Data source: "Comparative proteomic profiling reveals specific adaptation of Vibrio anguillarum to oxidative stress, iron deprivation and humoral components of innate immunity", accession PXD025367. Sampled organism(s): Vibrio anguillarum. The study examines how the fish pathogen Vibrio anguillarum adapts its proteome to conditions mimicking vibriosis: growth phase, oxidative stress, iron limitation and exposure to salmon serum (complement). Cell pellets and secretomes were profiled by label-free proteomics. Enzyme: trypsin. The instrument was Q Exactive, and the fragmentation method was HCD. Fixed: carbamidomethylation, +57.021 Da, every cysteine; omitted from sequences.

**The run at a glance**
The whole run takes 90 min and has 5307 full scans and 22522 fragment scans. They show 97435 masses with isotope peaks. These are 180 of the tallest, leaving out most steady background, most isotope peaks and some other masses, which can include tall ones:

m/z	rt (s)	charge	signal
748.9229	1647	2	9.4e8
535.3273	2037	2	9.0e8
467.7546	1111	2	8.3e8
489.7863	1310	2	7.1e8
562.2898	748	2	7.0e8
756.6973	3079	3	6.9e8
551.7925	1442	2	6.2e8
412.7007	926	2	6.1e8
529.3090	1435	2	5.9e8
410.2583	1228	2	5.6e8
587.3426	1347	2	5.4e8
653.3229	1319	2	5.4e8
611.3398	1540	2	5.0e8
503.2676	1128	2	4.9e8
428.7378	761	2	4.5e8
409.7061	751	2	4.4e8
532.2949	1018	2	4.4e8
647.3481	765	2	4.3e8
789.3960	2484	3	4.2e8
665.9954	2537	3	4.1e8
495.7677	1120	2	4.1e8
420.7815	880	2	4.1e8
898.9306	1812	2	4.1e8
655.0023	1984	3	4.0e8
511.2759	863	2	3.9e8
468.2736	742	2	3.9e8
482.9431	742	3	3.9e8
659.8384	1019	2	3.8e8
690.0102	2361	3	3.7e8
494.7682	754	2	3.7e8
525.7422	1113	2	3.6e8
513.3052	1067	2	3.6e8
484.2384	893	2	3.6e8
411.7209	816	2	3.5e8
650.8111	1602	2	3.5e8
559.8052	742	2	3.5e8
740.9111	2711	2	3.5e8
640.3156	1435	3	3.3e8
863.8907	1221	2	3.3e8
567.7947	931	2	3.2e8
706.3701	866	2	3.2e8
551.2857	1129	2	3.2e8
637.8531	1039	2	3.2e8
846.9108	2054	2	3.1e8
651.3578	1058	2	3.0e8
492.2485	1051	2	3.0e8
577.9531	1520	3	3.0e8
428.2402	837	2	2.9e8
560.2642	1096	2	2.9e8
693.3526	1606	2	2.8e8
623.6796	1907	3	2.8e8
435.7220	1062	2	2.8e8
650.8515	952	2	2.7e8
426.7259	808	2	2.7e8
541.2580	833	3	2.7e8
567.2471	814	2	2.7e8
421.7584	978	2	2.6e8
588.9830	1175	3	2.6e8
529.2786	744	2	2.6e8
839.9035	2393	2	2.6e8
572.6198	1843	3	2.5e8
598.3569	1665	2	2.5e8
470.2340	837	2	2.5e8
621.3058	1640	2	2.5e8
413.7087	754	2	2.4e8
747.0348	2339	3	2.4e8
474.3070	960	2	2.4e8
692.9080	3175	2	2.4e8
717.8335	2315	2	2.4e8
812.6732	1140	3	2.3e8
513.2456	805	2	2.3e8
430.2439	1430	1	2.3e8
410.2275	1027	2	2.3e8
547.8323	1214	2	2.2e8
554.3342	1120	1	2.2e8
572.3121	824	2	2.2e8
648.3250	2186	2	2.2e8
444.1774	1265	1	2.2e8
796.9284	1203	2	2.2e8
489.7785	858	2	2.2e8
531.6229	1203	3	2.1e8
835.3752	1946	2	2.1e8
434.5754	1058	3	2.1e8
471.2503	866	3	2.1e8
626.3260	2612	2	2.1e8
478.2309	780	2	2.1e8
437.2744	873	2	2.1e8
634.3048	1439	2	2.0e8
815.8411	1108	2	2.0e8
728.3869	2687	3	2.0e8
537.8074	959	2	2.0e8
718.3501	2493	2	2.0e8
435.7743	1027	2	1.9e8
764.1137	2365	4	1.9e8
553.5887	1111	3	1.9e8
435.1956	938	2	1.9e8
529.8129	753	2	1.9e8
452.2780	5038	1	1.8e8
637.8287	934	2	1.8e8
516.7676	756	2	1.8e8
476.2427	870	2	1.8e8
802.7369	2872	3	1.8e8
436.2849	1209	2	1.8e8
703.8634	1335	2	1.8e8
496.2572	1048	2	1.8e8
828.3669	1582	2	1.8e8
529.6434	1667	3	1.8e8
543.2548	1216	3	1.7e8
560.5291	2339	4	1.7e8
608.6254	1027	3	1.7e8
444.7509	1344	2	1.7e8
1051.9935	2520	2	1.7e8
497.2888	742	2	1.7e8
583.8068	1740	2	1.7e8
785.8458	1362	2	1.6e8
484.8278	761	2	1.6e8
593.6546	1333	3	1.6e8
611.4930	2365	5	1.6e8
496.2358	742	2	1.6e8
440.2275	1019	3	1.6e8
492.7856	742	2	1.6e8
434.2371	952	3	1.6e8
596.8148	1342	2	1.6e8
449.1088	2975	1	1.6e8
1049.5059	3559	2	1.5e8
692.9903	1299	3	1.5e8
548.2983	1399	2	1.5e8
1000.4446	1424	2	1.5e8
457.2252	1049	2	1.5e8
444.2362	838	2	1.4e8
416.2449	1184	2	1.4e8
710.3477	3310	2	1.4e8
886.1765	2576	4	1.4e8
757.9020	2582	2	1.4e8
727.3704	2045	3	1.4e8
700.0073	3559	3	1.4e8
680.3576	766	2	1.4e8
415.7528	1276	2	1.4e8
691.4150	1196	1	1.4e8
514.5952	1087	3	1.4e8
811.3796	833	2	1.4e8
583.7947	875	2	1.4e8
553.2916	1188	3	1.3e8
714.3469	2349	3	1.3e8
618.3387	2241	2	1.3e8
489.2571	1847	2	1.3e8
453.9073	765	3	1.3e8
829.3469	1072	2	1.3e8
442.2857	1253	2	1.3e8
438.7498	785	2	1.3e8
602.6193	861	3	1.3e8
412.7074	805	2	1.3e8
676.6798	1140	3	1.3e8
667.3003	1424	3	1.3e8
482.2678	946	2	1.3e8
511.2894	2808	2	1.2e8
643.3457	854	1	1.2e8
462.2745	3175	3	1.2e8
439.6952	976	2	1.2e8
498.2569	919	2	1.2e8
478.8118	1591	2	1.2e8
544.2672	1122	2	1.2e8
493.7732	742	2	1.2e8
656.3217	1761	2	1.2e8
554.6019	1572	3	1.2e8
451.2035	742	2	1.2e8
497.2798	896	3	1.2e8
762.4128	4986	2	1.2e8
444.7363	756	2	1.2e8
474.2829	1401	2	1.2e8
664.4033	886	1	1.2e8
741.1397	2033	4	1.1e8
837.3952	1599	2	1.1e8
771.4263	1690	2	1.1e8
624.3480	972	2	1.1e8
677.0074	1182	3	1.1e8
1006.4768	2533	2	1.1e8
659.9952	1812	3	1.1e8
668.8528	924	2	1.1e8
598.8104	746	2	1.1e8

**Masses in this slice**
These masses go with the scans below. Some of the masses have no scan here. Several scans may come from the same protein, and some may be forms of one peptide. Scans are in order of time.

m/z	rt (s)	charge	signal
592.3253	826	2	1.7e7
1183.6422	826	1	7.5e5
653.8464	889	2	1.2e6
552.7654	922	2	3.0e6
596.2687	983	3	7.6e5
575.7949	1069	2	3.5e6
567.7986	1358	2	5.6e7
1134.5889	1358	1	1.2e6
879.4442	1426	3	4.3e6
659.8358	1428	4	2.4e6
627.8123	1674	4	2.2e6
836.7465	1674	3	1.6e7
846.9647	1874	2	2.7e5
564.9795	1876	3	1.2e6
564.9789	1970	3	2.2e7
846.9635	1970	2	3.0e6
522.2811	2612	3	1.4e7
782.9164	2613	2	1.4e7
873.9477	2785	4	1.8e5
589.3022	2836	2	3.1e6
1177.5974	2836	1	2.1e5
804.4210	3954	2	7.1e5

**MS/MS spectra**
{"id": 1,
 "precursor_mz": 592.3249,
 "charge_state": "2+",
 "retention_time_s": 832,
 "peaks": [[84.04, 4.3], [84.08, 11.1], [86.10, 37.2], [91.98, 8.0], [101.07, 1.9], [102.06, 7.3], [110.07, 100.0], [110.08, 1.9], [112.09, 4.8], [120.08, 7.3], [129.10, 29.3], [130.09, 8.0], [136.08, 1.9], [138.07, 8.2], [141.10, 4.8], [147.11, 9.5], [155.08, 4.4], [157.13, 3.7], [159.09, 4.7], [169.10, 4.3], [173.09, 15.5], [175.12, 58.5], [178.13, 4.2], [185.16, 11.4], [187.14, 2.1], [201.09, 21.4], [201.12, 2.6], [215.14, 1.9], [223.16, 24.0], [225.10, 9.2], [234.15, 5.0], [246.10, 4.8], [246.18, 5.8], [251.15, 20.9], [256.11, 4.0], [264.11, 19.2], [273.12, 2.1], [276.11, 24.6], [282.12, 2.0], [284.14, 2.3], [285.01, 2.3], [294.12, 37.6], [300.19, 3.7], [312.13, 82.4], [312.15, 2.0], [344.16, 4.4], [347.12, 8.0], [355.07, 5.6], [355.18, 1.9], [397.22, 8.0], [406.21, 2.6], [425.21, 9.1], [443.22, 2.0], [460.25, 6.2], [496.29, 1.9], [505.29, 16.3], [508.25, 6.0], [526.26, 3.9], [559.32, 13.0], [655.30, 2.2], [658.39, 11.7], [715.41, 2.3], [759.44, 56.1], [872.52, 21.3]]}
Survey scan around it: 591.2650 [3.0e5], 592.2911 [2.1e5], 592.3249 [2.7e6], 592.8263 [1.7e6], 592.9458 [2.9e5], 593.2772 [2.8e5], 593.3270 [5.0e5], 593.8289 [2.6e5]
Peptide: SSHITVVVADR - 0.99
Source protein: Large ribosomal subunit protein uL22 (rplV, A0A191W6J7)
Assigned peaks: 86.10 = imm L/I, 110.07 = imm H, 112.09 = imm R-NH3, 175.12 = y1, 187.14 = IT-CO internal, 201.12 = TV internal, 215.14 = IT internal, 223.16 = HI-CO internal, 225.10 = SH internal, 251.15 = HI internal, 273.12 = y2-NH3, 284.14 = a3, 294.12 = b3-H2O, 300.19 = TVV internal, 312.13 = b3, 344.16 = y3-NH3, 397.22 = a4, 425.21 = b4, 443.22 = y4-NH3, 460.25 = y4, 496.29 = y9-H2O 2+, 505.29 = y9 2+, 508.25 = b5-H2O, 526.26 = b5, 559.32 = y5, 658.39 = y6, 759.44 = y7, 872.52 = y8

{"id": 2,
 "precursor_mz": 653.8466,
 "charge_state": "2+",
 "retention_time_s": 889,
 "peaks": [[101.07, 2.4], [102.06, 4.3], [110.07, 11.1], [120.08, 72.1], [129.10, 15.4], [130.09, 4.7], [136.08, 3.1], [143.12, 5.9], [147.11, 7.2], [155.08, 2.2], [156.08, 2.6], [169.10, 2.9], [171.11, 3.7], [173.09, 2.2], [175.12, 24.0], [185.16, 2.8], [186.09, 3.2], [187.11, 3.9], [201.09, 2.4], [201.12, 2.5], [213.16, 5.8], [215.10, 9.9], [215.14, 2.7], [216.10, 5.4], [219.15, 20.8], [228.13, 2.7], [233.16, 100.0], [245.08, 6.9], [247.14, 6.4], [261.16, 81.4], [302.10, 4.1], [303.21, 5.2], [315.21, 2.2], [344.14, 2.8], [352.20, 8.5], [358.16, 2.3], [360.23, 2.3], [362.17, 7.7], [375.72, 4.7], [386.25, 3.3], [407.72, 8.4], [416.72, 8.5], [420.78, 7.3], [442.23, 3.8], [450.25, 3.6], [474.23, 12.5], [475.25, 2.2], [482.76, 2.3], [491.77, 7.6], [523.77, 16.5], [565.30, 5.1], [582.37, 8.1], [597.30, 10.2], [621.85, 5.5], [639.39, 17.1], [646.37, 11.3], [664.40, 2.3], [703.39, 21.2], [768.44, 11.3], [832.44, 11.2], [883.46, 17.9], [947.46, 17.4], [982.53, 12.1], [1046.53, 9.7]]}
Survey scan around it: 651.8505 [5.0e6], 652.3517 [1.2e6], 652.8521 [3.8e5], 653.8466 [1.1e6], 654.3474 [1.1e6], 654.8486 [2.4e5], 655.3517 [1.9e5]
Peptide: IFVDEGPVM(ox)KR - 0.99
Source protein: Large ribosomal subunit protein uL22 (rplV, A0A191W6J7)
Assigned peaks: 102.06 = imm E, 120.08 = imm F, 155.08 = GP internal, 175.12 = y1, 187.11 = VD-CO internal, 215.10 = VD internal, 219.15 = FV-CO internal, 233.16 = a2, 245.08 = DE internal, 247.14 = FV internal, 261.16 = b2, 302.10 = DEG internal, 303.21 = y2, 344.14 = VDE internal, 352.20 = y6 2+, 360.23 = b3, 362.17 = FVD internal, 386.25 = y3-CH4SO, 407.72 = y7-H2O 2+, 416.72 = y7 2+, 442.23 = y8-CH4SO 2+, 450.25 = y3, 474.23 = y8 2+, 475.25 = b4, 491.77 = y9-CH4SO 2+, 523.77 = y9 2+, 565.30 = y10-CH4SO 2+, 582.37 = y5-CH4SO, 597.30 = y10 2+, 621.85 = precursor-CH4SO 2+, 639.39 = y6-CH4SO, 646.37 = y5, 703.39 = y6, 768.44 = y7-CH4SO, 832.44 = y7, 883.46 = y8-CH4SO, 947.46 = y8, 982.53 = y9-CH4SO, 1046.53 = y9

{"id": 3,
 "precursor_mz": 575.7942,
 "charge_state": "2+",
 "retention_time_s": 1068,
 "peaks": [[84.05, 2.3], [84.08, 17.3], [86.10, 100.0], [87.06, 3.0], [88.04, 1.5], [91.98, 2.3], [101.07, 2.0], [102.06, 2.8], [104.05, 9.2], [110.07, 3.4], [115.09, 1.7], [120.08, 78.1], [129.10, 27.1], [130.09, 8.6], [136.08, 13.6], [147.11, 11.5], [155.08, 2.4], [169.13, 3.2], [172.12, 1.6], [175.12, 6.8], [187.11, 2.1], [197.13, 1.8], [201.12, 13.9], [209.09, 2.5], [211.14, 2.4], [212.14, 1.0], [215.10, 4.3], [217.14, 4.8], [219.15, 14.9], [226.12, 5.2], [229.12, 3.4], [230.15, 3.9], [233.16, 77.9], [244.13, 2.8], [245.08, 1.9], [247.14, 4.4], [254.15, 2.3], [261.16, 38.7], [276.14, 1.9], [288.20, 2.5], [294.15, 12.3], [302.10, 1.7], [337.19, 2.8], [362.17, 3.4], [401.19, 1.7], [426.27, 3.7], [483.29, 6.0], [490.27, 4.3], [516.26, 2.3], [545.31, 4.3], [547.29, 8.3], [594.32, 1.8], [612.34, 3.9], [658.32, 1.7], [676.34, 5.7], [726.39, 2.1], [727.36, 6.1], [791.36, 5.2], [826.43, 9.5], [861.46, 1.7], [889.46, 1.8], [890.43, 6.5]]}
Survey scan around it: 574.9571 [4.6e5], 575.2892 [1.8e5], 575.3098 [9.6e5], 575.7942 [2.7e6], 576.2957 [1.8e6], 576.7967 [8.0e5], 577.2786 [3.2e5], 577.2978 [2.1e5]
Compared with scan 2, the neutral mass is about 156.10 Da lighter. The peaks in common include scan 2's b2. Moved by the same mass: scan 2's y2 to 147.11 (y1 here), y3 to 294.15 (y2 here), y5 to 490.27 (y4 here), y6 to 547.29 (y5 here), y7 to 676.34 (y6 here).
Peptide: IFVDEGPVM(ox)K - 0.99
Source protein: Large ribosomal subunit protein uL22 (rplV, A0A191W6J7)
Assigned peaks: 84.05 = imm E-H2O, 84.08 = imm K-NH3, 86.10 = imm L/I, 88.04 = imm D, 102.06 = imm E, 104.05 = imm M, 120.08 = imm F, 129.10 = y1-H2O, 130.09 = y1-NH3, 147.11 = y1, 155.08 = GP internal, 169.13 = PV-CO internal, 187.11 = VD-CO internal, 197.13 = PV internal, 215.10 = VD internal, 219.15 = FV-CO internal, 230.15 = y2-CH4SO, 233.16 = a2, 245.08 = DE internal, 247.14 = FV internal, 254.15 = GPV internal, 261.16 = b2, 276.14 = y2-H2O, 294.15 = y2, 302.10 = DEG internal, 362.17 = FVD internal, 401.19 = GPVM(ox) internal, 426.27 = y4-CH4SO, 483.29 = y5-CH4SO, 490.27 = y4, 547.29 = y5, 612.34 = y6-CH4SO, 658.32 = y6-H2O, 676.34 = y6, 727.36 = y7-CH4SO, 791.36 = y7, 826.43 = y8-CH4SO, 890.43 = y8

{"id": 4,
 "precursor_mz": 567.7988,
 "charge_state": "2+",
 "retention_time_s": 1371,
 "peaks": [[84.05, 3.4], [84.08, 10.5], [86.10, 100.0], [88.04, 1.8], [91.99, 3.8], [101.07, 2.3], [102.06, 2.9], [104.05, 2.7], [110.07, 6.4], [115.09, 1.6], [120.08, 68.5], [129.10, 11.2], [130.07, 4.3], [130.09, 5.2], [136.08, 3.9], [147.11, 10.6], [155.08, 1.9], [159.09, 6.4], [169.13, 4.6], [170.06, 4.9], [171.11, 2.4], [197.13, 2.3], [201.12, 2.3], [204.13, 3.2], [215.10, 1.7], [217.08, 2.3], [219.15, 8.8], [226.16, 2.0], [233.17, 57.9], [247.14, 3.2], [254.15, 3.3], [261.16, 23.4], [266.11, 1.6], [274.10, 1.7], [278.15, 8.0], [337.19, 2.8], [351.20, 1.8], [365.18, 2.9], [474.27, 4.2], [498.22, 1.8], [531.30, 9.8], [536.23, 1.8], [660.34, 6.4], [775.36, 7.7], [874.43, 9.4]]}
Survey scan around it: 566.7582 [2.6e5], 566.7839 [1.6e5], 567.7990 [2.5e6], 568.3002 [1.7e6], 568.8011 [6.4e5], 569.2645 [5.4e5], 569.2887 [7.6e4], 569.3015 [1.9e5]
Compared with scan 3, this peptide measures about 15.99 Da lighter. Recurring here: scan 3's b2 and y1. Shifted by that mass: scan 3's y2 to 278.15, y4 to 474.27, y5 to 531.30, y6 to 660.34, y7 to 775.36.
Peptide: IFVDEGPVMK - 0.99
Source protein: Large ribosomal subunit protein uL22 (rplV, A0A191W6J7)
Assigned peaks: 84.05 = imm E-H2O, 84.08 = imm K-NH3, 86.10 = imm L/I, 88.04 = imm D, 102.06 = imm E, 104.05 = imm M, 120.08 = imm F, 129.10 = y1-H2O, 130.09 = y1-NH3, 147.11 = y1, 155.08 = GP internal, 169.13 = PV-CO internal, 197.13 = PV internal, 215.10 = VD internal, 219.15 = FV-CO internal, 233.17 = a2, 247.14 = FV internal, 254.15 = GPV internal, 261.16 = b2, 278.15 = y2, 474.27 = y4, 531.30 = y5, 660.34 = y6, 775.36 = y7, 874.43 = y8

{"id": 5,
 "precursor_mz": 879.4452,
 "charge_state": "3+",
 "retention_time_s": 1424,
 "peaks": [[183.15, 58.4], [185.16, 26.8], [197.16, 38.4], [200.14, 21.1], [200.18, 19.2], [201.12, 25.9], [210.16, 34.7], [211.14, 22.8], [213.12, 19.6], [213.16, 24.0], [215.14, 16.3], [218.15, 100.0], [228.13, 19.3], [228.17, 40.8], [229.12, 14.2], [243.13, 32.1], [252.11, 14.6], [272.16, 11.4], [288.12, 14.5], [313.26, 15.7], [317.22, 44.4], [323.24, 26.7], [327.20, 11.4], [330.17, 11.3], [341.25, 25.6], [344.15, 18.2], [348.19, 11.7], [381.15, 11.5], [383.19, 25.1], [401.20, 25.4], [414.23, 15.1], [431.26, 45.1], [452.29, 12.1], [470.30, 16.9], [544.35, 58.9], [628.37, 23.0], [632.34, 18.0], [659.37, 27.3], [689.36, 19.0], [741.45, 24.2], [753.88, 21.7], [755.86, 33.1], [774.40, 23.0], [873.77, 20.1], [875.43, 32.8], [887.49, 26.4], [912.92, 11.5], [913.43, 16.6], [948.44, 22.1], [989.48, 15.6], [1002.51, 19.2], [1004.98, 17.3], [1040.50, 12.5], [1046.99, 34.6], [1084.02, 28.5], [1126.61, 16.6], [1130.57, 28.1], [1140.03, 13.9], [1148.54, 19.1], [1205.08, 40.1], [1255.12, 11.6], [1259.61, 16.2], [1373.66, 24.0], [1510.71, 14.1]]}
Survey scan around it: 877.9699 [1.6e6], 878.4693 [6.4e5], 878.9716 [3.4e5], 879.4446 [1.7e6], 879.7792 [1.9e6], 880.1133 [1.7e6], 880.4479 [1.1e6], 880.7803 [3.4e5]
Peptide: KVLESAIANAEHNEGADIDDLNVAK - 0.99
Source protein: Large ribosomal subunit protein uL22 (rplV, A0A191W6J7)
Assigned peaks: 185.16 = VL-CO internal, 200.14 = y2-H2O, 200.18 = a2, 201.12 = y2-NH3, 210.16 = b2-H2O, 211.14 = b2-NH3, 213.16 = VL internal, 215.14 = LE-CO internal, 218.15 = y2, 228.13 = LN internal, 228.17 = b2, 229.12 = DI internal, 243.13 = LE internal, 252.11 = HN internal, 272.16 = SAI internal, 288.12 = ESA internal, 313.26 = a3, 317.22 = y3, 323.24 = b3-H2O, 327.20 = LNV internal, 330.17 = LES internal, 341.25 = b3, 344.15 = DID internal, 381.15 = EHN internal, 401.20 = LESA internal, 414.23 = y4-NH3, 431.26 = y4, 452.29 = b4-H2O, 470.30 = b4, 544.35 = y5, 628.37 = b6, 632.34 = b12 2+, 659.37 = y6, 689.36 = b13 2+, 741.45 = b7, 753.88 = b14 2+, 755.86 = y14 2+, 774.40 = y7, 873.77 = precursor-NH3 3+, 875.43 = b17 2+, 887.49 = y8, 912.92 = y17 2+, 913.43 = y17 2+ 13C, 948.44 = y18 2+, 989.48 = b19 2+, 1002.51 = y9, 1004.98 = y19 2+, 1040.50 = y20 2+, 1046.99 = b20 2+, 1084.02 = y21 2+, 1126.61 = b11, 1130.57 = y11, 1140.03 = y22-NH3 2+, 1148.54 = y22 2+, 1205.08 = y23 2+, 1259.61 = y12, 1373.66 = y13, 1510.71 = y14

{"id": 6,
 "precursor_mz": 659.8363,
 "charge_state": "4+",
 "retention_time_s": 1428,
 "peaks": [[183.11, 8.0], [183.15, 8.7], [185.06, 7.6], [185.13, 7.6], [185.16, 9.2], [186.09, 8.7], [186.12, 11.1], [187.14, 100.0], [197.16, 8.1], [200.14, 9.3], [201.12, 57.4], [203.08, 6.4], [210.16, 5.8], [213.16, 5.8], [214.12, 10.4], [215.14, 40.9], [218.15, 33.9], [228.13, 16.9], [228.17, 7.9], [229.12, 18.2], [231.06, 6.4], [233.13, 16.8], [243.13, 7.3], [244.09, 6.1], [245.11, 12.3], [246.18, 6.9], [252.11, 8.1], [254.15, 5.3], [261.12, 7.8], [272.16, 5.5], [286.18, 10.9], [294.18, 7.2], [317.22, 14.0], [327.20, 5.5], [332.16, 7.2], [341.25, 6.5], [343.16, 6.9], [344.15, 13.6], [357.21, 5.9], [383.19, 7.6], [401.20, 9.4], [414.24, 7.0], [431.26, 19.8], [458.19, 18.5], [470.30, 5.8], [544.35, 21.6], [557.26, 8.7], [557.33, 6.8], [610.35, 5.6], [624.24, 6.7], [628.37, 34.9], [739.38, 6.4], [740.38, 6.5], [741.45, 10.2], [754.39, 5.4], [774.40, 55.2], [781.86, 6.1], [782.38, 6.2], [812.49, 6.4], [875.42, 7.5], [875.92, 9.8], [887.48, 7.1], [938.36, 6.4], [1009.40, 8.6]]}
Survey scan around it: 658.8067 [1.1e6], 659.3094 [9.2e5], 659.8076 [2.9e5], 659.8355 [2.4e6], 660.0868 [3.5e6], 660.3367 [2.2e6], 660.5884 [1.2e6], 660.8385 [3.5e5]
The same neutral mass as scan 5, in a different charge state and at about the same time. Recurring here: scan 5's b7, b17 2+, y2, y3, y4, y5, y7 and y8.
Peptide: KVLESAIANAEHNEGADIDDLNVAK - 0.99
Source protein: Large ribosomal subunit protein uL22 (rplV, A0A191W6J7)
Assigned peaks: 200.14 = y2-H2O, 201.12 = y2-NH3, 210.16 = b2-H2O, 218.15 = y2, 228.17 = b2, 244.09 = GAD internal, 254.15 = SAI-H2O internal, 272.16 = SAI internal, 317.22 = y3, 327.20 = LNV internal, 341.25 = b3, 343.16 = DLN internal, 344.15 = DID internal, 401.20 = LESA internal, 414.24 = y4-NH3, 431.26 = y4, 458.19 = DDLN internal, 470.30 = b4, 544.35 = y5, 557.33 = b5, 610.35 = b6-H2O, 628.37 = b6, 741.45 = b7, 774.40 = y7, 812.49 = b8, 875.42 = b17 2+, 875.92 = b17 2+ 13C, 887.48 = y8

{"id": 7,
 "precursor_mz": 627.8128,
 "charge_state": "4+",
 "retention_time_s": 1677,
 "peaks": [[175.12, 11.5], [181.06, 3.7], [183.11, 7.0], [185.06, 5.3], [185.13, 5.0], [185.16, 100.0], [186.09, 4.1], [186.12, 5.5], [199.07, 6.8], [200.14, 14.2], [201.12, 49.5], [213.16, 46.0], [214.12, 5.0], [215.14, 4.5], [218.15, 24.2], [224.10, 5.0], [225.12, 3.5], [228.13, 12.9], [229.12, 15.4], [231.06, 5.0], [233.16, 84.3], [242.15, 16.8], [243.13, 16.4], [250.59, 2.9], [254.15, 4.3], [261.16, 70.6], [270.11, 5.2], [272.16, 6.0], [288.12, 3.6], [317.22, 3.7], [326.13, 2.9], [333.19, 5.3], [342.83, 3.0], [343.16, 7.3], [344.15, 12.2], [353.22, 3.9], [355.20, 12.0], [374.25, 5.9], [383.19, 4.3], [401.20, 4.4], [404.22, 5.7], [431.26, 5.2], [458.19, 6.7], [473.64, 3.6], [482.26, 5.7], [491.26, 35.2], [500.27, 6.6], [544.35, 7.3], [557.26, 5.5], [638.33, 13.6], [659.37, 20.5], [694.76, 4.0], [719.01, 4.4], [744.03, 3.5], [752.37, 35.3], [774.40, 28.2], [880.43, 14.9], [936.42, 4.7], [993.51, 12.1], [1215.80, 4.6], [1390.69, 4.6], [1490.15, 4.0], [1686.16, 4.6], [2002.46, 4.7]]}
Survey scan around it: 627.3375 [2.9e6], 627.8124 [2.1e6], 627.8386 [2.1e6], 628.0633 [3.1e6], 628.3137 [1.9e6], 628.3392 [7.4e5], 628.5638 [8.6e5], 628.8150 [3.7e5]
Compared with scan 5, the neutral mass is about 128.09 Da lighter. Recurring here: scan 5's y2, y3, y4, y5, y6 and y7. Moved by the same mass: scan 5's b3 to 213.16 (b2 here), b6 to 500.27 (b5 here).
Peptide: VLESAIANAEHNEGADIDDLNVAK - 0.90
Source protein: Large ribosomal subunit protein uL22 (rplV, A0A191W6J7)
Assigned peaks: 185.16 = a2, 200.14 = y2-H2O, 201.12 = y2-NH3, 213.16 = b2, 218.15 = y2, 254.15 = SAI-H2O internal, 270.11 = ESA-H2O internal, 272.16 = SAI internal, 288.12 = ESA internal, 317.22 = y3, 343.16 = DLN internal, 344.15 = DID internal, 401.20 = LESA internal, 431.26 = y4, 458.19 = DDLN internal, 482.26 = b5-H2O, 500.27 = b5, 544.35 = y5, 659.37 = y6, 774.40 = y7
Likely co-fragmented peptide: LFLQNFSASAR/2 at m/z 627.34, with 175.12 = y1, 261.16 = b2, 333.19 = y3, 374.25 = b3, 404.22 = y4, 491.26 = y5, 638.33 = y6, 752.37 = y7, 880.43 = y8, 993.51 = y9

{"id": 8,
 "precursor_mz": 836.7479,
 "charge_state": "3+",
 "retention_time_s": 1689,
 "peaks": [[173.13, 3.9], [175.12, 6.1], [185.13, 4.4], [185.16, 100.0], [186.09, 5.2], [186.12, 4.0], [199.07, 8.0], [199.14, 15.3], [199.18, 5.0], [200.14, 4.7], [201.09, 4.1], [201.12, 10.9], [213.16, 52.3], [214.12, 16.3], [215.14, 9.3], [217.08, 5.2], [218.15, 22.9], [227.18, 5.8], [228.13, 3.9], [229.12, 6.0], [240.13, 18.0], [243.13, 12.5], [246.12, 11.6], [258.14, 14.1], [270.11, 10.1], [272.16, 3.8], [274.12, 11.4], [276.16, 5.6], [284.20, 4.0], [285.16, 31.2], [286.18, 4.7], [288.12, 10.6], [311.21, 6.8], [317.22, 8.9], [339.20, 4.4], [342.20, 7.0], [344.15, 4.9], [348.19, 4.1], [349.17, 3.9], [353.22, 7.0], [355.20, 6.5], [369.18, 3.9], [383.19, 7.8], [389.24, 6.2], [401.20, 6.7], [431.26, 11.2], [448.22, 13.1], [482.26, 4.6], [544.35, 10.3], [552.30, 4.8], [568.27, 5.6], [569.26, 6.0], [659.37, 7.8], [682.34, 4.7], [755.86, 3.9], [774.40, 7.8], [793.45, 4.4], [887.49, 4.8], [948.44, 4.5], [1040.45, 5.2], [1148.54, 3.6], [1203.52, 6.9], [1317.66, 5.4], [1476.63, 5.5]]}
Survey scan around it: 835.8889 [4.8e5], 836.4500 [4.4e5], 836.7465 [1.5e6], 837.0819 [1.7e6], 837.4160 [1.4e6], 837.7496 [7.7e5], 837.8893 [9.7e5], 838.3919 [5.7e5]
Same neutral mass as scan 7, at another charge and at about the same time. The peaks in common include that scan's b2, y2, y3, y4, y5, y6 and y7.
Peptide: VLESAIANAEHNEGADIDDLNVAK - 0.90
Source protein: Large ribosomal subunit protein uL22 (rplV, A0A191W6J7)
Assigned peaks: 185.13 = AI internal, 185.16 = a2, 186.09 = AN internal, 186.12 = NV-CO internal, 199.07 = ES-H2O internal, 200.14 = y2-H2O, 201.09 = AE internal, 201.12 = y2-NH3, 213.16 = b2, 214.12 = NV internal, 215.14 = LE-CO internal, 217.08 = ES internal, 218.15 = y2, 228.13 = LN internal, 229.12 = DI internal, 243.13 = LE internal, 270.11 = ESA-H2O internal, 272.16 = SAI internal, 285.16 = NVA internal, 288.12 = ESA internal, 317.22 = y3, 342.20 = b3, 344.15 = DID internal, 401.20 = LESA internal, 431.26 = y4, 482.26 = b5-H2O, 544.35 = y5, 659.37 = y6, 755.86 = y14 2+, 774.40 = y7, 887.49 = y8, 948.44 = y18 2+, 1148.54 = y22 2+

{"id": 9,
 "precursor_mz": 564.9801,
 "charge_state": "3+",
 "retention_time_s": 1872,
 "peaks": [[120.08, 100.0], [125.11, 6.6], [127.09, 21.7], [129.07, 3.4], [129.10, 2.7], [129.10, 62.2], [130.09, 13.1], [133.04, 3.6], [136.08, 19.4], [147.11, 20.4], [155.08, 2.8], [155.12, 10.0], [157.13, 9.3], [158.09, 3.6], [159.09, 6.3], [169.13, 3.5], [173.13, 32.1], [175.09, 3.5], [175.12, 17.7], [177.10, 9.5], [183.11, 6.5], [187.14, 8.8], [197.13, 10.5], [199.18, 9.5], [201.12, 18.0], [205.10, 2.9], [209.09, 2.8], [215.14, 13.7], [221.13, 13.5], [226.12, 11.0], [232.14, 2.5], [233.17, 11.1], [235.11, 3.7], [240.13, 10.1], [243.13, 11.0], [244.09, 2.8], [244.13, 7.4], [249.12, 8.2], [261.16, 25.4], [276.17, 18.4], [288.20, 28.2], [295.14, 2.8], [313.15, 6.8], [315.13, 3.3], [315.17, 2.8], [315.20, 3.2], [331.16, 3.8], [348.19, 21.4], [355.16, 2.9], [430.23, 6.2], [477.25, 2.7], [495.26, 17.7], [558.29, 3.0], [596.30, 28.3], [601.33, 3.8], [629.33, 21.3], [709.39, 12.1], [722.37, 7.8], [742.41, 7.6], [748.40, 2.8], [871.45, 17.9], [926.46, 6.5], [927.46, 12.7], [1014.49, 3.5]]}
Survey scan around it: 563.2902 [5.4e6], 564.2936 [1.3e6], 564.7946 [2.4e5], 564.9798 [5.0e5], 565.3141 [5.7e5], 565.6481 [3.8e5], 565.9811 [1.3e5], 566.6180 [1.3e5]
Peptide: KSVDQALEILTFSNK - 0.99
Source protein: Large ribosomal subunit protein uL22 (rplV, A0A191W6J7)
Assigned peaks: 120.08 = imm F, 129.10 = y1-H2O, 130.09 = y1-NH3, 147.11 = y1, 187.14 = LT-CO internal, 197.13 = LT-H2O internal, 215.14 = LT internal, 221.13 = TF-CO internal, 235.11 = FS internal, 243.13 = LE internal, 244.09 = DQ internal, 244.13 = y2-NH3, 249.12 = TF internal, 261.16 = y2, 315.13 = DQA internal, 315.17 = b6 2+, 315.20 = b3, 331.16 = y3-NH3, 348.19 = y3, 430.23 = b4, 477.25 = y4-H2O, 495.26 = y4, 558.29 = b5, 596.30 = y5, 601.33 = a6, 629.33 = b6, 709.39 = y6, 742.41 = b7, 871.45 = b8

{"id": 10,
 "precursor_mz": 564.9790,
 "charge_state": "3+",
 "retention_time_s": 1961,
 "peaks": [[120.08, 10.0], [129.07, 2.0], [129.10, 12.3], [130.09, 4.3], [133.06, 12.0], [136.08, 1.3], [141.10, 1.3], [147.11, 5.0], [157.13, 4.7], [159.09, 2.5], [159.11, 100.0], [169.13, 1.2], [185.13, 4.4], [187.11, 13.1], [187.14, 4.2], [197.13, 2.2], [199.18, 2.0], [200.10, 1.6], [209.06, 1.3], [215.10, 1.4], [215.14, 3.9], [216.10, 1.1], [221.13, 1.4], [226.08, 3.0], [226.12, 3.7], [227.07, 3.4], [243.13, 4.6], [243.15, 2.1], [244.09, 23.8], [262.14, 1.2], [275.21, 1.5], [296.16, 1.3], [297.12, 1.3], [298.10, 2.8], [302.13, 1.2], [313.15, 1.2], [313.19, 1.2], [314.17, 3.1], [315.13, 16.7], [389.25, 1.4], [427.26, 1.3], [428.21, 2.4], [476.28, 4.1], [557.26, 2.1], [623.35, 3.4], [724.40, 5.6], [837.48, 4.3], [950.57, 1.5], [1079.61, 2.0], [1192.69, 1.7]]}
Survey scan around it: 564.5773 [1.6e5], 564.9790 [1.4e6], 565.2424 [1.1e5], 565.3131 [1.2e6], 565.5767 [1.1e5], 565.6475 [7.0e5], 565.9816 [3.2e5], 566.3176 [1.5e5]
Peptide: SVDQALEILTFSNKK - 0.99
Source protein: Large ribosomal subunit protein uL22 (rplV, A0A191W6J7)
Assigned peaks: 120.08 = imm F, 129.10 = y1-H2O, 130.09 = y1-NH3, 147.11 = y1, 157.13 = AL-CO internal, 159.11 = a2, 185.13 = AL internal, 187.11 = b2, 187.14 = LT-CO internal, 197.13 = LT-H2O internal, 200.10 = QA internal, 215.10 = VD internal, 215.14 = LT internal, 216.10 = DQ-CO internal, 243.13 = LE internal, 243.15 = NK internal, 244.09 = DQ internal, 275.21 = y2, 296.16 = ALE-H2O internal, 302.13 = b3, 313.19 = QAL internal, 314.17 = ALE internal, 315.13 = DQA internal, 389.25 = y3, 427.26 = ALEI internal, 428.21 = DQAL internal, 476.28 = y4, 623.35 = y5, 724.40 = y6, 837.48 = y7, 950.57 = y8, 1079.61 = y9, 1192.69 = y10

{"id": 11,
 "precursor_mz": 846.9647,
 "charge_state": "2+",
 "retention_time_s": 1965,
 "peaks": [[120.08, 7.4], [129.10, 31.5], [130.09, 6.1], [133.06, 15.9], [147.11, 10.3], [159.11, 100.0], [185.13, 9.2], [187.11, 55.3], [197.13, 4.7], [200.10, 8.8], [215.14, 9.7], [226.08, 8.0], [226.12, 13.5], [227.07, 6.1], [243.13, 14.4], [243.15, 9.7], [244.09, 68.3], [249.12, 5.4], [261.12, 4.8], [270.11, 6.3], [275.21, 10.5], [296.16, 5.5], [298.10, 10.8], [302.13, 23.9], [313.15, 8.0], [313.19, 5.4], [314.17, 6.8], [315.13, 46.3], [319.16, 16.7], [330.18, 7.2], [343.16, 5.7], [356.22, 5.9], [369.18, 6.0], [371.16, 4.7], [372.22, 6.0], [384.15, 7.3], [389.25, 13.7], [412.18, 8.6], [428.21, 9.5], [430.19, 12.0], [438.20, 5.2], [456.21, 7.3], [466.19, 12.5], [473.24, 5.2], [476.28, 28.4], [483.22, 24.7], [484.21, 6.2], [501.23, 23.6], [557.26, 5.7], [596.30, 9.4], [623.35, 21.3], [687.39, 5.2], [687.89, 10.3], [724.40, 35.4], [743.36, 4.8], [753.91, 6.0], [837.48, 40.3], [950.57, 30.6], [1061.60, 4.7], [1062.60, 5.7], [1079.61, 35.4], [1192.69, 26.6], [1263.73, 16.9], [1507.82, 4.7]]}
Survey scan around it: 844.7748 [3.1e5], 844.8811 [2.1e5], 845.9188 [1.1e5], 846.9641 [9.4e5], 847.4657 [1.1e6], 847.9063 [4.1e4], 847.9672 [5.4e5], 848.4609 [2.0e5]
Same neutral mass as scan 10, in a different charge state and at about the same time. Recurring here: scan 10's y3, y4, y5, y6, y7, y8, y9 and y10.
Peptide: SVDQALEILTFSNKK - 0.99
Source protein: Large ribosomal subunit protein uL22 (rplV, A0A191W6J7)
Assigned peaks: 120.08 = imm F, 129.10 = y1-H2O, 130.09 = y1-NH3, 147.11 = y1, 159.11 = a2, 185.13 = AL internal, 187.11 = b2, 197.13 = LT-H2O internal, 200.10 = QA internal, 215.14 = LT internal, 243.13 = LE internal, 243.15 = NK internal, 244.09 = DQ internal, 249.12 = TF internal, 275.21 = y2, 296.16 = ALE-H2O internal, 302.13 = b3, 313.19 = QAL internal, 314.17 = ALE internal, 315.13 = DQA internal, 330.18 = SNK internal, 343.16 = VDQ internal, 356.22 = LEI internal, 372.22 = y3-NH3, 389.25 = y3, 412.18 = b4-H2O, 428.21 = DQAL internal, 430.19 = b4, 473.24 = a5, 476.28 = y4, 483.22 = b5-H2O, 484.21 = b5-NH3, 501.23 = b5, 596.30 = b6-H2O, 623.35 = y5, 687.39 = y12-H2O 2+, 687.89 = y12-NH3 2+, 724.40 = y6, 743.36 = b7, 753.91 = y13 2+, 837.48 = y7, 950.57 = y8, 1061.60 = y9-H2O, 1062.60 = y9-H2O 13C, 1079.61 = y9, 1192.69 = y10, 1263.73 = y11

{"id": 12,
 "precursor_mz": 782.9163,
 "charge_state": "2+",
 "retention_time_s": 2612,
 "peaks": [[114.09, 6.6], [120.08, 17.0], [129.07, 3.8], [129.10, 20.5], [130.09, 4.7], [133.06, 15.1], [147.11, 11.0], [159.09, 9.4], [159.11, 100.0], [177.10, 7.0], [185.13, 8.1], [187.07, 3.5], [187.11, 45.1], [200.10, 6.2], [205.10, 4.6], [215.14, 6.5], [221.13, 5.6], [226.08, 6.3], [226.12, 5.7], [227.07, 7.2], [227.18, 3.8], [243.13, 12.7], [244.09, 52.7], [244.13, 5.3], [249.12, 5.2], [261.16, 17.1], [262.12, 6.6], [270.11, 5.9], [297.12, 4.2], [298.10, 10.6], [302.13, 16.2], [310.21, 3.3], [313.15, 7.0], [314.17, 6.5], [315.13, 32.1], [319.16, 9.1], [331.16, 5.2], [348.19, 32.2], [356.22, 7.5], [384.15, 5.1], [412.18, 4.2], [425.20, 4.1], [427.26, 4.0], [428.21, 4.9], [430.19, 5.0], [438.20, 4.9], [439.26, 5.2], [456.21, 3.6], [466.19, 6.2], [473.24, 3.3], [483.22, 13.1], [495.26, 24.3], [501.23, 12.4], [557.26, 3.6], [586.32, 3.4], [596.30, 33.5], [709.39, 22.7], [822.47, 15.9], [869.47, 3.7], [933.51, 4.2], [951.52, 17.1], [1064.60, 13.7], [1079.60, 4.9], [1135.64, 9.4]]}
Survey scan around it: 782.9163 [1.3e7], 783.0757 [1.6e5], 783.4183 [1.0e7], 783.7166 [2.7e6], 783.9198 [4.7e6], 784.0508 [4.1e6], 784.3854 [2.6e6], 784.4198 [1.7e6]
Against scan 11, this peptide measures about 128.10 Da lighter. Recurring here: that scan's b2, b3, b4, b5 and y1. Moved by the same mass: that scan's y3 to 261.16 (y2 here), y4 to 348.19 (y3 here), y5 to 495.26 (y4 here), y6 to 596.30 (y5 here), y7 to 709.39 (y6 here).
Peptide: SVDQALEILTFSNK - 0.99
Source protein: Large ribosomal subunit protein uL22 (rplV, A0A191W6J7)
Assigned peaks: 120.08 = imm F, 129.10 = y1-H2O, 130.09 = y1-NH3, 147.11 = y1, 159.11 = a2, 185.13 = AL internal, 187.11 = b2, 200.10 = QA internal, 215.14 = LT internal, 221.13 = TF-CO internal, 227.18 = IL internal, 243.13 = LE internal, 244.09 = DQ internal, 244.13 = y2-NH3, 249.12 = TF internal, 261.16 = y2, 302.13 = b3, 314.17 = ALE internal, 315.13 = DQA internal, 331.16 = y3-NH3, 348.19 = y3, 356.22 = LEI internal, 412.18 = b4-H2O, 427.26 = ALEI internal, 428.21 = DQAL internal, 430.19 = b4, 473.24 = a5, 483.22 = b5-H2O, 495.26 = y4, 501.23 = b5, 596.30 = y5, 709.39 = y6, 822.47 = y7, 933.51 = y8-H2O, 951.52 = y8, 1064.60 = y9, 1135.64 = y10

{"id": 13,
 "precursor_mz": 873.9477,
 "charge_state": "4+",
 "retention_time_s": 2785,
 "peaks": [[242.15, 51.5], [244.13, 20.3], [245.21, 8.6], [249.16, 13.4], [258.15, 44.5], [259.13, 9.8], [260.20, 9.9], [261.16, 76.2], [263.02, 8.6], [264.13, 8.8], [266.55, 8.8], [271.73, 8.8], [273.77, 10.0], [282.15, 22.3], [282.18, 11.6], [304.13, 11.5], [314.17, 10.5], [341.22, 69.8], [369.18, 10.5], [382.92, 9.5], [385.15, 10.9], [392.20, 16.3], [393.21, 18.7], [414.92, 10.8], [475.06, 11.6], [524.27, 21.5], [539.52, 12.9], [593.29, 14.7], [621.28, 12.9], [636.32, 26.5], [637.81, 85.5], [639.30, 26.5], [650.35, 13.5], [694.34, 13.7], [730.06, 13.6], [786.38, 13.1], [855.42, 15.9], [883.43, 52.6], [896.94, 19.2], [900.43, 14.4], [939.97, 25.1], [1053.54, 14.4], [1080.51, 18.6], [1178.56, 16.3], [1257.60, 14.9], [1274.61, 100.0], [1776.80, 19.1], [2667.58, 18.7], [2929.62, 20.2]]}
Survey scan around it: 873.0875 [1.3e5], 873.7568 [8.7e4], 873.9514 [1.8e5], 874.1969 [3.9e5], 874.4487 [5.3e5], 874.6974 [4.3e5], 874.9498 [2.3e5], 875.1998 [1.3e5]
Peptide: no confident match

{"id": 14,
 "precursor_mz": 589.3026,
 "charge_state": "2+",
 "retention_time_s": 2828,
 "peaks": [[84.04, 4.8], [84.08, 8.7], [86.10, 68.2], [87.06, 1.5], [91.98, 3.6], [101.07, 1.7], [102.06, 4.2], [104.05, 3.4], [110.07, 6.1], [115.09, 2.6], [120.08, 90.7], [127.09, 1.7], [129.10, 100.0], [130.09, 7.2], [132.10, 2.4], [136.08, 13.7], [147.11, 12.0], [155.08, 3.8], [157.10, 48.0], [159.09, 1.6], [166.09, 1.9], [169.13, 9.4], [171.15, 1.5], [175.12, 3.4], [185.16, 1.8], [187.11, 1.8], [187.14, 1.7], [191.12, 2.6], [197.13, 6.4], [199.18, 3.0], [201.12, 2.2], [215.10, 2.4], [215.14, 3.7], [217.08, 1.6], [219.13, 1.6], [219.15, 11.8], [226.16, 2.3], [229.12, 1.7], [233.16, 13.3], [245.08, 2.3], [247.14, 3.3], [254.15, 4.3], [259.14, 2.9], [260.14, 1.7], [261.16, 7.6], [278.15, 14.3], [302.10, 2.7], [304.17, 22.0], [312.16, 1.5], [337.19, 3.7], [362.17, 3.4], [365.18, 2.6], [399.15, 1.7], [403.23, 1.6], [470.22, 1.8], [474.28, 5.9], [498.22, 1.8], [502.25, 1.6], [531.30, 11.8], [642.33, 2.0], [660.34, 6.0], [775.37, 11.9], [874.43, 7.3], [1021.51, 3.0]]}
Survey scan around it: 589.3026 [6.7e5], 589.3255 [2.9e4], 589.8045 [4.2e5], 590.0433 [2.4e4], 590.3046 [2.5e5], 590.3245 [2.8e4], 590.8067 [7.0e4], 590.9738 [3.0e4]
Against scan 4, the neutral mass is about 43.01 Da heavier. Recurring here: scan 4's y1, y2, y4, y5, y6, y7 and y8. Moved by the same mass: scan 4's b2 to 304.17.
Peptide: (carb)-IFVDEGPVMK - 0.90
Source protein: Large ribosomal subunit protein uL22 (rplV, A0A191W6J7)
Assigned peaks: 84.04 = imm E-H2O, 84.08 = imm K-NH3, 86.10 = imm L/I, 102.06 = imm E, 104.05 = imm M, 120.08 = imm F, 127.09 = GP-CO internal, 129.10 = a1, 130.09 = y1-NH3, 147.11 = y1, 155.08 = GP internal, 157.10 = b1, 169.13 = PV-CO internal, 187.11 = VD-CO internal, 197.13 = PV internal, 215.10 = VD internal, 217.08 = DE-CO internal, 219.15 = FV-CO internal, 245.08 = DE internal, 247.14 = FV internal, 254.15 = GPV internal, 260.14 = y2-H2O, 278.15 = y2, 302.10 = DEG internal, 304.17 = b2, 362.17 = FVD internal, 399.15 = DEGP internal, 403.23 = b3, 474.28 = y4, 502.25 = y9-H2O 2+, 531.30 = y5, 642.33 = y6-H2O, 660.34 = y6, 775.37 = y7, 874.43 = y8, 1021.51 = y9

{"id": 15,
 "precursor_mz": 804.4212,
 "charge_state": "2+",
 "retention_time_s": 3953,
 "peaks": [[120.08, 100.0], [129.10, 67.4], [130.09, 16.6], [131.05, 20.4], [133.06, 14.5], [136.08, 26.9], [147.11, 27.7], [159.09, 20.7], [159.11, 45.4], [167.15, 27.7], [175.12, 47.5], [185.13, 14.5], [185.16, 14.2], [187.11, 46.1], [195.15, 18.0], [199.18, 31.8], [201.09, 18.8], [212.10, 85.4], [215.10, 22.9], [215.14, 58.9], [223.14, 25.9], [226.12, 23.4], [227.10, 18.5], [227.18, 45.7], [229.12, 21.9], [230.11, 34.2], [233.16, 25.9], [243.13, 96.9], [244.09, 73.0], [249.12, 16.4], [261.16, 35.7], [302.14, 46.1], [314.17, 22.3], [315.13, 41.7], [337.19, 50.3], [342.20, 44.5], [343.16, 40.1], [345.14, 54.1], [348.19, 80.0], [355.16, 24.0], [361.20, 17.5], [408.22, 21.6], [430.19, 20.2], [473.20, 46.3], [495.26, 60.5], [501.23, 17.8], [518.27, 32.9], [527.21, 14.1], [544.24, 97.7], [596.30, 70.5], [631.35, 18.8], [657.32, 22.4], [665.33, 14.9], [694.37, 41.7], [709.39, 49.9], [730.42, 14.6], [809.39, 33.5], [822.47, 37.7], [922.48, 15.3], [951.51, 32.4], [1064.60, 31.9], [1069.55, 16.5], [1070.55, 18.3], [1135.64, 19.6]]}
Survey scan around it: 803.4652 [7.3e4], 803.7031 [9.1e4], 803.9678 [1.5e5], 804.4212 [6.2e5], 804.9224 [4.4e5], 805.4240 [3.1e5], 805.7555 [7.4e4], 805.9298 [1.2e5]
Against scan 12, this peptide measures about 43.01 Da heavier. Recurring here: that scan's y3, y4, y5, y6, y7, y8, y9 and y10. Shifted by that mass: scan 12's b2 to 230.11, b3 to 345.14, b4 to 473.20, b5 to 544.24.
Peptide: (carb)-SVDQALEILTFSNK - 0.90
Source protein: Large ribosomal subunit protein uL22 (rplV, A0A191W6J7)
Assigned peaks: 120.08 = imm F, 129.10 = y1-H2O, 130.09 = y1-NH3, 131.05 = b1, 147.11 = y1, 185.13 = AL internal, 187.11 = VD-CO internal, 199.18 = IL-CO internal, 212.10 = b2-H2O, 215.10 = VD internal, 215.14 = LT internal, 227.18 = IL internal, 230.11 = b2, 243.13 = LE internal, 244.09 = DQ internal, 249.12 = TF internal, 261.16 = y2, 314.17 = ALE internal, 315.13 = DQA internal, 343.16 = VDQ internal, 345.14 = b3, 348.19 = y3, 473.20 = b4, 495.26 = y4, 527.21 = b5-NH3, 544.24 = b5, 596.30 = y5, 657.32 = b6, 709.39 = y6, 822.47 = y7, 951.51 = y8, 1064.60 = y9, 1135.64 = y10

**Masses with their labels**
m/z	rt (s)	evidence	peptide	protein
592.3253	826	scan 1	SSHITVVVADR	rplV
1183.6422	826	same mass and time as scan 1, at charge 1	SSHITVVVADR	rplV
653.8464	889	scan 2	IFVDEGPVM(ox)KR	rplV
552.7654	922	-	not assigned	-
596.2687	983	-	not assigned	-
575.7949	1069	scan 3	IFVDEGPVM(ox)K	rplV
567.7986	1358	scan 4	IFVDEGPVMK	rplV
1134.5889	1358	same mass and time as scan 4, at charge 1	IFVDEGPVMK	rplV
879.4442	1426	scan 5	KVLESAIANAEHNEGADIDDLNVAK	rplV
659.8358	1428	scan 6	KVLESAIANAEHNEGADIDDLNVAK	rplV
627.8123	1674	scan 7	VLESAIANAEHNEGADIDDLNVAK	rplV
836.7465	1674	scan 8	VLESAIANAEHNEGADIDDLNVAK	rplV
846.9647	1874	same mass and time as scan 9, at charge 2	KSVDQALEILTFSNK	rplV
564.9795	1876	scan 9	KSVDQALEILTFSNK	rplV
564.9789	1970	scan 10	SVDQALEILTFSNKK	rplV
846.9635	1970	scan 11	SVDQALEILTFSNKK	rplV
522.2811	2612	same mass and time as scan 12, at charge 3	SVDQALEILTFSNK	rplV
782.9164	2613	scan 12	SVDQALEILTFSNK	rplV
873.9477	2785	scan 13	not assigned	-
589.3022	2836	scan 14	(carb)-IFVDEGPVMK	rplV
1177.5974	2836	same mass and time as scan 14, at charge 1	(carb)-IFVDEGPVMK	rplV
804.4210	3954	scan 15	(carb)-SVDQALEILTFSNK	rplV

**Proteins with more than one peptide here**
- Scans 1, 2, 3, 4, 5, 6, 7, 8, 9, 10, 11, 12, 14 and 15: 8 peptides of Large ribosomal subunit protein uL22 (rplV, A0A191W6J7). These scans cover residues 27-42, 49-84 and 100-110 of its 110 residues.